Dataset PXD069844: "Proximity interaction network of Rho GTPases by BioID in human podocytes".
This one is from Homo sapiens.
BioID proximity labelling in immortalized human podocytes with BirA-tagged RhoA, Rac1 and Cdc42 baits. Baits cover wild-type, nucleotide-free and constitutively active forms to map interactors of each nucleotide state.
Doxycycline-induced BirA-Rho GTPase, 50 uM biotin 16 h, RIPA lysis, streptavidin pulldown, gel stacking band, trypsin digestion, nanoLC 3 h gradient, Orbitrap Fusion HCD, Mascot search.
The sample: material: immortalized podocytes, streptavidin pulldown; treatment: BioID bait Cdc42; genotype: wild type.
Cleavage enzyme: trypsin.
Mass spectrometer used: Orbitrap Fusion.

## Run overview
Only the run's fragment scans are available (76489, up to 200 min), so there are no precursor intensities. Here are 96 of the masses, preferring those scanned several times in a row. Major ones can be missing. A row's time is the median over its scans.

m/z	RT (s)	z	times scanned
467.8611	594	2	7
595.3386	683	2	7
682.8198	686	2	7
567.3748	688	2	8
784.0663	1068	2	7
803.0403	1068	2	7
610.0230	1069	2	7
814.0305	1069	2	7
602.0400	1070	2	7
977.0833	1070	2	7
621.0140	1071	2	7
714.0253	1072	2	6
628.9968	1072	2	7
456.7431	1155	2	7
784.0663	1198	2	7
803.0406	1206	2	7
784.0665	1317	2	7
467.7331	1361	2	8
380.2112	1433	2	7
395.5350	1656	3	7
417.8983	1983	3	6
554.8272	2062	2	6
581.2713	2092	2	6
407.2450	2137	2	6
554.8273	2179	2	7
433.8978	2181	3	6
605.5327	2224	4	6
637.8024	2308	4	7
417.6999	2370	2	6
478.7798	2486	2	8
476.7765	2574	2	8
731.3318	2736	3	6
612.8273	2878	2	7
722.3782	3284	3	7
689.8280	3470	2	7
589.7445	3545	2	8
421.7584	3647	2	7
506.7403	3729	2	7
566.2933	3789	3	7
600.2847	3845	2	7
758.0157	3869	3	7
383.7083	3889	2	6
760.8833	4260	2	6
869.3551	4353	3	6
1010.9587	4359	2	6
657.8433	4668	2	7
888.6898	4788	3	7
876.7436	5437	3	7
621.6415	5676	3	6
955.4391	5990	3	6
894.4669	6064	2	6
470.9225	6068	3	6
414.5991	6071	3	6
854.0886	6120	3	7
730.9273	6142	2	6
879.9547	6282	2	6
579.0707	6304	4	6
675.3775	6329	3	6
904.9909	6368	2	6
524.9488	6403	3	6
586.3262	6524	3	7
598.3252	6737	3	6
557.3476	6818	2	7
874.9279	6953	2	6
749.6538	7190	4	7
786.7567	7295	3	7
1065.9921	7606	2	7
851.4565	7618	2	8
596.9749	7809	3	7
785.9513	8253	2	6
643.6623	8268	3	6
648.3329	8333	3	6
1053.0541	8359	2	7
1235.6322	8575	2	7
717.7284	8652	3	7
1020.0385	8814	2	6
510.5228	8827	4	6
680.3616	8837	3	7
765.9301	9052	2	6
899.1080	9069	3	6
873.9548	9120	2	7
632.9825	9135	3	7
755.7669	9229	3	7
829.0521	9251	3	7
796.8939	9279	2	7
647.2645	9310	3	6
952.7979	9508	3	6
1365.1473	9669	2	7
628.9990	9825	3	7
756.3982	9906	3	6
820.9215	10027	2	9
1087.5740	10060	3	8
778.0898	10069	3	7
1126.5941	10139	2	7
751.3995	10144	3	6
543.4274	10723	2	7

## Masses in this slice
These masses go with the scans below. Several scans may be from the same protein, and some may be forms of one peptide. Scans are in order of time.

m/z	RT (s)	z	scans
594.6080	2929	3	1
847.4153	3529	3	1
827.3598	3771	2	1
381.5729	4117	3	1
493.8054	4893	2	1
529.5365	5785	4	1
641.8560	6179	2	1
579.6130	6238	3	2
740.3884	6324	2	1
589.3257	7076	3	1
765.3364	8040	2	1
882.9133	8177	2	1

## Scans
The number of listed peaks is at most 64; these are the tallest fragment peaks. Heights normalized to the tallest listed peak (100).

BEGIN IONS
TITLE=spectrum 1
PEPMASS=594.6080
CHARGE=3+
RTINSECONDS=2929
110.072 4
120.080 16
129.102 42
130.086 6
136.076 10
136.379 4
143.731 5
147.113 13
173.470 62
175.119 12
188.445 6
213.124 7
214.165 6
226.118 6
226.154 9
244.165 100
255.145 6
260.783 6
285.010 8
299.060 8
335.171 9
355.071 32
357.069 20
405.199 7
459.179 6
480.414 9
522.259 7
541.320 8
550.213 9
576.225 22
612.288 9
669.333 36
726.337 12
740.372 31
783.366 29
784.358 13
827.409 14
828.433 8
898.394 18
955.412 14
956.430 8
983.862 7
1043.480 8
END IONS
Rank 1: KSPGGAGGGASGDGGFYDPK
Reliability: good, 90%
From: Isoform Alpha of Nectin-2 (NECTIN2, Q92692-2)
Marked peaks: 120.080 = Imm-F, 129.102 = y1-H2O, 130.086 = y1-NH3, 136.076 = Imm-Y, 147.113 = y1, 226.154 = y2-H2O, 244.165 = y2, 335.171 = b9++, 405.199 = b11-H2O++, 522.259 = y4, 669.333 = b9, 726.337 = y6, 740.372 = b10, 783.366 = y7, 827.409 = b11, 898.394 = y8, 955.412 = y9

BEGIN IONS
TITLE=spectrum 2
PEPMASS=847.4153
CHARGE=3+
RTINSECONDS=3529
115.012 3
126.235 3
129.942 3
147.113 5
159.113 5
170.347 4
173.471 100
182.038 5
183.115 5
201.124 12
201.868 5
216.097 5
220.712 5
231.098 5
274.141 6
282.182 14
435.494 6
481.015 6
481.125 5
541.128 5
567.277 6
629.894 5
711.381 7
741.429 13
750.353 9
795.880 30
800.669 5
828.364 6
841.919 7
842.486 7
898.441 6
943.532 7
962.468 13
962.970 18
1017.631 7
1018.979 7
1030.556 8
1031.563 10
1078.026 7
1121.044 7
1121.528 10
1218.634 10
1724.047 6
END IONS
Rank 1: ISVSTEGANTSSSTSTSTTGTSHLVK
Reliability: good, 90%
From: Pro-neuregulin-1, membrane-bound isoform (NRG1, Q02297)
Marked peaks: 147.113 = y1, 183.115 = b2-H2O, 201.124 = b2, 274.141 = int(SVS), 282.182 = b3-H2O, 741.429 = y7, 842.486 = y8, 898.441 = y18++, 943.532 = y9, 962.468 = y20++, 962.970 = y20++ iso1, 1030.556 = y10, 1121.044 = y23++, 1218.634 = y12

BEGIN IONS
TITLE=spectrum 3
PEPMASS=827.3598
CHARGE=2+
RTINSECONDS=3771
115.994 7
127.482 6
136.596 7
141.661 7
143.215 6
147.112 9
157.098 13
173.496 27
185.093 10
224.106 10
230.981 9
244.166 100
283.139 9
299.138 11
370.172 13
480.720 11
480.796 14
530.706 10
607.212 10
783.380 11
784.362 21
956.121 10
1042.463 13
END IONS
Relative to scan 1, this peptide measures about 128.10 Da lighter. Shared peaks include that scan's y1, y2 and y7.
Rank 1: SPGGAGGGASGDGGFYDPK
Reliability: good, 90%
From: Isoform Alpha of Nectin-2 (NECTIN2, Q92692-2)
Marked peaks: 147.112 = y1, 157.098 = a2, 185.093 = b2, 224.106 = b3-H2O, 244.166 = y2, 299.138 = b4, 370.172 = b5, 783.380 = y7, 1042.463 = y10

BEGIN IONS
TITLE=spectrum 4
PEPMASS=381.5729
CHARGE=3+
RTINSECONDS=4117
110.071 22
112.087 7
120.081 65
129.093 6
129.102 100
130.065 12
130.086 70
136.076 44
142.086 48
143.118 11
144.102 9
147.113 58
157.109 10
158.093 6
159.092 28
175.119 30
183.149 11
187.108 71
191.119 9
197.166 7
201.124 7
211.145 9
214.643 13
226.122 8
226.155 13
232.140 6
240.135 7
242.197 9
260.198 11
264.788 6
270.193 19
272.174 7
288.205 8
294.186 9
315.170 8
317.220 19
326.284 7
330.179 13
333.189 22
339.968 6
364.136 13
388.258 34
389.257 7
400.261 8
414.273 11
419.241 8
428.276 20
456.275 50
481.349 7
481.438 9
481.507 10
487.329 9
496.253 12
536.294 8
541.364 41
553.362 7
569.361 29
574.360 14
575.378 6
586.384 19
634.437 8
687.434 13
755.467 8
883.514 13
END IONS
Rank 1: RIWLK[+58.0055]AGLK
Reliability: fair, 75%
Other candidates: something else, speculative, 25%
From: Small ribosomal subunit protein mS38 (AURKAIP1, Q9NWT8), if the peptide is right
Marked peaks: 112.087 = Imm-R-NH3, 129.102 = y1-H2O, 130.086 = y1-NH3, 147.113 = y1, 159.092 = Imm-W, 242.197 = a2, 260.198 = y2, 270.193 = b2, 315.170 = int(K[+58.0055]AG), 317.220 = y3, 388.258 = y4, 428.276 = a3, 456.275 = b3, 541.364 = a4, 569.361 = b4, 574.360 = y5, 687.434 = y6, 755.467 = b5, 883.514 = b7

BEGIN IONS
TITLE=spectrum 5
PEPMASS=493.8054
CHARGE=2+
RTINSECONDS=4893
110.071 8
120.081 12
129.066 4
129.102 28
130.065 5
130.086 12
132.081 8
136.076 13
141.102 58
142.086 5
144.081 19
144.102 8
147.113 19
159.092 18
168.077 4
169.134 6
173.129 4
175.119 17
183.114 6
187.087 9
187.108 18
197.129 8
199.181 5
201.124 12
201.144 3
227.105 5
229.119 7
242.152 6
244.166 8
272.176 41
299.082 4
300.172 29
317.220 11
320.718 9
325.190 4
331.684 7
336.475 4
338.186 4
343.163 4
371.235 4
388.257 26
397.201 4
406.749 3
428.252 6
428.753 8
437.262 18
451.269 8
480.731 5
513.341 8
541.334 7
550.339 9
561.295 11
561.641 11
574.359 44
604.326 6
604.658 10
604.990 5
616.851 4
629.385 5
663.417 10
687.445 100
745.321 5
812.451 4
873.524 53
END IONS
Rank 1: IWLK[+58.0055]AGLK
Reliability: fair, 75%
Other candidates: something else, speculative, 25%
From: Small ribosomal subunit protein mS38 (AURKAIP1, Q9NWT8), if the peptide is right
Marked peaks: 129.066 = int(AG), 129.102 = y1-H2O, 130.086 = y1-NH3, 147.113 = y1, 159.092 = Imm-W, 242.152 = int(AGL), 272.176 = a2, 300.172 = b2, 317.220 = y3, 371.235 = y4-NH3, 388.257 = y4, 428.252 = int(LK[+58.0055]AG), 428.753 = y7-NH3++, 437.262 = y7++, 574.359 = y5, 687.445 = y6, 873.524 = y7

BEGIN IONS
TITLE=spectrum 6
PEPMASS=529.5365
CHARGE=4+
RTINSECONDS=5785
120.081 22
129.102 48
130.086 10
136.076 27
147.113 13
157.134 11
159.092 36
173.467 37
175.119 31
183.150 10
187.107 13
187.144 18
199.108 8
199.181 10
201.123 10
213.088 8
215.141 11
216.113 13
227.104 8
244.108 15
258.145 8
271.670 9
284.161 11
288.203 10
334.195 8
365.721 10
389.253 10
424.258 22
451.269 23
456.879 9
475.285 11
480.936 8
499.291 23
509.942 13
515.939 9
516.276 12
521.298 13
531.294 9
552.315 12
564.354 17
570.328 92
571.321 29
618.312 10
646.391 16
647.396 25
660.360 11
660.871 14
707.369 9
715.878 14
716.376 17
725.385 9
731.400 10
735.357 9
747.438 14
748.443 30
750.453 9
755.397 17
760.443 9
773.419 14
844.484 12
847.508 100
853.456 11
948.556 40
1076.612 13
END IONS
Rank 1: AGLKEAPEGWQTPK[+58.0055]IYLR
Reliability: fair, 75%
Other candidates: something else, speculative, 25%
From: Small ribosomal subunit protein mS38 (AURKAIP1, Q9NWT8), if the peptide is right
Marked peaks: 136.076 = Imm-Y, 159.092 = Imm-W, 175.119 = y1, 199.108 = int(TP), 216.113 = int(GW-CO), 227.104 = int(PE), 244.108 = int(GW), 258.145 = int(KE), 284.161 = int(PK[+58.0055]), 288.203 = y2, 334.195 = b7++, 424.258 = y6++, 451.269 = y3, 499.291 = b5, 515.939 = y12+++, 516.276 = y12+++ iso1, 552.315 = b6-H2O, 564.354 = y4, 570.328 = b6, 660.360 = y10++, 715.878 = y11-H2O++, 716.376 = y11-NH3++, 750.453 = y5, 773.419 = y12++, 847.508 = y6, 853.456 = b9, 948.556 = y7, 1076.612 = y8

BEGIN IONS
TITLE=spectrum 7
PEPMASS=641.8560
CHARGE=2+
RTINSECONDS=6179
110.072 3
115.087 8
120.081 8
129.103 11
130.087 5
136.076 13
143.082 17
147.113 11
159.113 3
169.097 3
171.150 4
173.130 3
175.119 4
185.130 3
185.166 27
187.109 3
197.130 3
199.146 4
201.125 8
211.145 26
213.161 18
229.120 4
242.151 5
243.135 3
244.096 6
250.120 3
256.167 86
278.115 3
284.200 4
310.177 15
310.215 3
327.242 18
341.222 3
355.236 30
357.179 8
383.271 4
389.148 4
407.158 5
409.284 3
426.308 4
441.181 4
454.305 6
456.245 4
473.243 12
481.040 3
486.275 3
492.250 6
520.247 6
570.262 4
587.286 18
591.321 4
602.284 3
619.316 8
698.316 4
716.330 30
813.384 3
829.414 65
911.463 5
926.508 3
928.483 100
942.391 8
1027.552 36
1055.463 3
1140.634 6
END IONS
Rank 1: AALVVLENYYK
Reliability: firm, 99%
From: Vang-like protein 1 (VANGL1, Q8TAA9)
Marked peaks: 115.087 = a2, 129.103 = y1-H2O, 130.087 = y1-NH3, 136.076 = Imm-Y, 143.082 = b2, 147.113 = y1, 171.150 = int(VV-CO), 185.130 = int(AL), 185.166 = int(LV-CO), 199.146 = int(VV), 213.161 = int(LV), 243.135 = int(LE), 244.096 = int(EN), 250.120 = int(NY-CO), 256.167 = b3, 278.115 = int(NY), 284.200 = int(ALV), 310.177 = y2, 327.242 = a4, 355.236 = b4, 357.179 = int(LEN), 383.271 = int(ALVV), 389.148 = int(ENY-H2O), 407.158 = int(ENY), 426.308 = a5, 441.181 = int(NYY), 454.305 = b5, 456.245 = int(VLEN), 473.243 = y3, 520.247 = int(LENY), 570.262 = y4-NH3, 587.286 = y4, 698.316 = y5-H2O, 716.330 = y5, 829.414 = y6, 911.463 = y7-NH3, 928.483 = y7, 1027.552 = y8, 1140.634 = y9

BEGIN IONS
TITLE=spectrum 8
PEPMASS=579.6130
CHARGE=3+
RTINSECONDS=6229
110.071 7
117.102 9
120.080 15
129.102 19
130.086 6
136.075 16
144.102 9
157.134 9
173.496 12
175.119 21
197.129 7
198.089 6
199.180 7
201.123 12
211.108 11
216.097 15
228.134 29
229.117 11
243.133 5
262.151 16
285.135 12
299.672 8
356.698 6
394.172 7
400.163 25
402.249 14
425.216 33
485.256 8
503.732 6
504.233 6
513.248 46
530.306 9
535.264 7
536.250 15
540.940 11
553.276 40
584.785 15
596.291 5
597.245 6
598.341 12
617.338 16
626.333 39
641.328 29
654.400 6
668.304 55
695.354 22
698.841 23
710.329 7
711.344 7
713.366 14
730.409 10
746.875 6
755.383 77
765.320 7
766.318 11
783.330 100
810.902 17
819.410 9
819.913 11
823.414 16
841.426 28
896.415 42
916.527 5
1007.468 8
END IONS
Rank 1: FHDLLSQLDDQYSR
Reliability: firm, 99%
From: Signal transducer and activator of transcription 1-alpha/beta (STAT1, P42224)
Marked peaks: 110.071 = Imm-H, 120.080 = Imm-F, 136.075 = Imm-Y, 175.119 = y1, 198.089 = int(SQ-H2O), 201.123 = int(LS), 216.097 = int(SQ), 229.117 = int(DL), 262.151 = y2, 285.135 = b2, 400.163 = b3, 425.216 = y3, 485.256 = a4, 503.732 = y8-H2O++, 504.233 = y8-NH3++, 513.248 = b4, 535.264 = y4-H2O, 536.250 = y4-NH3, 553.276 = y4, 598.341 = a5, 626.333 = b5, 668.304 = y5, 695.354 = b6-H2O, 713.366 = b6, 765.320 = y6-H2O, 783.330 = y6, 823.414 = b7-H2O, 841.426 = b7, 896.415 = y7

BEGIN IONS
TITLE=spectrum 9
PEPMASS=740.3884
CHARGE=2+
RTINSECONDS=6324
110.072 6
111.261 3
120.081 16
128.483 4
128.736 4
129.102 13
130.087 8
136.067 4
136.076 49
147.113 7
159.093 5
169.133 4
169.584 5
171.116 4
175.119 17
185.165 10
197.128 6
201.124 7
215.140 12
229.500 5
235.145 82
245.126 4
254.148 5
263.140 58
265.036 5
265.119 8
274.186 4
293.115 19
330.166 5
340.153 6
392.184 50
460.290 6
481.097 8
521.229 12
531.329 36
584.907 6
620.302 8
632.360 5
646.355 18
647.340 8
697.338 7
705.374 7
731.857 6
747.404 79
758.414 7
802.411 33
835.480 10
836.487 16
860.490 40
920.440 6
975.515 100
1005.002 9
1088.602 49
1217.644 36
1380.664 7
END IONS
Rank 1: VYEIDITDASVVR
Reliability: firm, 99%
From: WD repeat-containing protein 70 (WDR70, Q9NW82)
Marked peaks: 136.076 = Imm-Y, 175.119 = y1, 197.128 = int(IT-H2O), 215.140 = int(IT), 235.145 = a2, 263.140 = b2, 265.119 = int(YE-CO), 274.186 = y2, 293.115 = int(YE), 330.166 = int(DIT), 392.184 = b3, 460.290 = y4, 521.229 = int(YEID), 531.329 = y5, 620.302 = b5, 646.355 = y6, 747.404 = y7, 860.490 = y8, 975.515 = y9, 1088.602 = y10, 1217.644 = y11

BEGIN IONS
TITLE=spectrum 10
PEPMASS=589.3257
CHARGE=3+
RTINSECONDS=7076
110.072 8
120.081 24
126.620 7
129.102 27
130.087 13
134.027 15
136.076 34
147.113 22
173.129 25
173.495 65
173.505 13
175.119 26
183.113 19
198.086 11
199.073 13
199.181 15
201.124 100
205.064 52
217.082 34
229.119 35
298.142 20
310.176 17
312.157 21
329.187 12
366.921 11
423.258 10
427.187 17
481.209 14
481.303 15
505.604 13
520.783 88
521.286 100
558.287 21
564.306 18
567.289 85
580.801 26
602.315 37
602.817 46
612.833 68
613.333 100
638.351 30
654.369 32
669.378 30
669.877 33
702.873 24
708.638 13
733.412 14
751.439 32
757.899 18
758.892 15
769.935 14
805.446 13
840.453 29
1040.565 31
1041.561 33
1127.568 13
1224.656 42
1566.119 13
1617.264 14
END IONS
Rank 1: VESILPSSLWHQLTR
Reliability: firm, 99%
From: Isoform 2 of Suppressor of tumorigenicity 7 protein (ST7, Q9NRC1-2) (or a close relative)
Marked peaks: 110.072 = Imm-H, 175.119 = y1, 201.124 = a2, 229.119 = b2, 298.142 = b3-H2O, 520.783 = y8++, 521.286 = y8++ iso1, 564.306 = y9++, 612.833 = y10++, 613.333 = y10++ iso1, 654.369 = y5, 669.378 = y11++, 669.877 = y11++ iso1, 840.453 = y6, 1040.565 = y8, 1041.561 = y8 iso1, 1224.656 = y10

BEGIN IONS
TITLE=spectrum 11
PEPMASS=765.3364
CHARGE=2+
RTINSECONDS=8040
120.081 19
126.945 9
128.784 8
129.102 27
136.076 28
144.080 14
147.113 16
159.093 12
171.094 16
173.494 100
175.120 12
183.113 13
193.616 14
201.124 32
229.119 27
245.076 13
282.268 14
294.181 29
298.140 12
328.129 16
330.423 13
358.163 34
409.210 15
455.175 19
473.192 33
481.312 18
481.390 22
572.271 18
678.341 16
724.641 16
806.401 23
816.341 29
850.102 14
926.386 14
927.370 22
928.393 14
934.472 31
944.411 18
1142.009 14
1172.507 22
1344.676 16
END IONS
Rank 1: [+27.9949]-SLEDLQDEYDFK
Reliability: fair, 80%
Other candidates: S[+27.9949]LEDLQDEYDFK, speculative, 5%; something else, speculative, 15%
Positional isomers that this scan does not fully resolve.
From: Signal transducer and activator of transcription 1-alpha/beta (STAT1, P42224)
Marked peaks for the first candidate: 120.081 = Imm-F, 129.102 = y1-H2O, 136.076 = Imm-Y, 147.113 = y1, 201.124 = a2, 229.119 = b2, 245.076 = int(ED), 294.181 = y2, 358.163 = b3, 409.210 = y3, 455.175 = b4-H2O, 473.192 = b4, 572.271 = y4, 816.341 = y6, 926.386 = y7-H2O, 927.370 = y7-NH3, 944.411 = y7, 1172.507 = y9

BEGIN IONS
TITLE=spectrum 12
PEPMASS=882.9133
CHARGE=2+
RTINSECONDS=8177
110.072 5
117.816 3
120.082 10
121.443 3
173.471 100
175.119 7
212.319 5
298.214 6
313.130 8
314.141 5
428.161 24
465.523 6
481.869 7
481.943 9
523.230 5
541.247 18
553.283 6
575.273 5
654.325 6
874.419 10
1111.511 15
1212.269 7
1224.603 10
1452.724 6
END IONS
Rank 1: [+27.9949]-FHDLLSQLDDQYSR
Reliability: tentative, 40%
Other candidates: something else, tentative, 60%
From: Signal transducer and activator of transcription 1-alpha/beta (STAT1, P42224), if the peptide is right
Marked peaks: 110.072 = Imm-H, 120.082 = Imm-F, 175.119 = y1, 313.130 = b2, 428.161 = b3, 523.230 = b4-H2O, 541.247 = b4, 553.283 = y4, 654.325 = b5, 874.419 = p-NH3++, 1111.511 = y9, 1224.603 = y10, 1452.724 = y12

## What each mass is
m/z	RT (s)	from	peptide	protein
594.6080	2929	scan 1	KSPGGAGGGASGDGGFYDPK	NECTIN2
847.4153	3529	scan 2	ISVSTEGANTSSSTSTSTTGTSHLVK	NRG1
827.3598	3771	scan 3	SPGGAGGGASGDGGFYDPK	NECTIN2
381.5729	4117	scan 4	RIWLK[+58.0055]AGLK (uncertain)	AURKAIP1, if the peptide is right
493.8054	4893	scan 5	IWLK[+58.0055]AGLK (uncertain)	AURKAIP1, if the peptide is right
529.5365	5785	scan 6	AGLKEAPEGWQTPK[+58.0055]IYLR (uncertain)	AURKAIP1, if the peptide is right
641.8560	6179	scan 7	AALVVLENYYK	VANGL1
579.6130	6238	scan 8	FHDLLSQLDDQYSR	STAT1
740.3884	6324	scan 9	VYEIDITDASVVR	WDR70
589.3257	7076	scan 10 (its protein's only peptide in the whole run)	VESILPSSLWHQLTR	ST7 (or a close relative) (rests on one peptide)
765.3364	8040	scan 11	[+27.9949]-SLEDLQDEYDFK (site uncertain)	STAT1
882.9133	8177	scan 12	[+27.9949]-FHDLLSQLDDQYSR (only a guess)	STAT1, if the peptide is right

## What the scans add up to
- Scans 1 and 3: 2 peptides of Isoform Alpha of Nectin-2 (NECTIN2, Q92692-2). These scans cover residues 392-411 of its 479 residues.
- Scans 8 and 11: 2 peptides of Signal transducer and activator of transcription 1-alpha/beta (STAT1, P42224). These scans cover residues 57-70 and 162-173 of its 750 residues. Scan 12 may belong here too.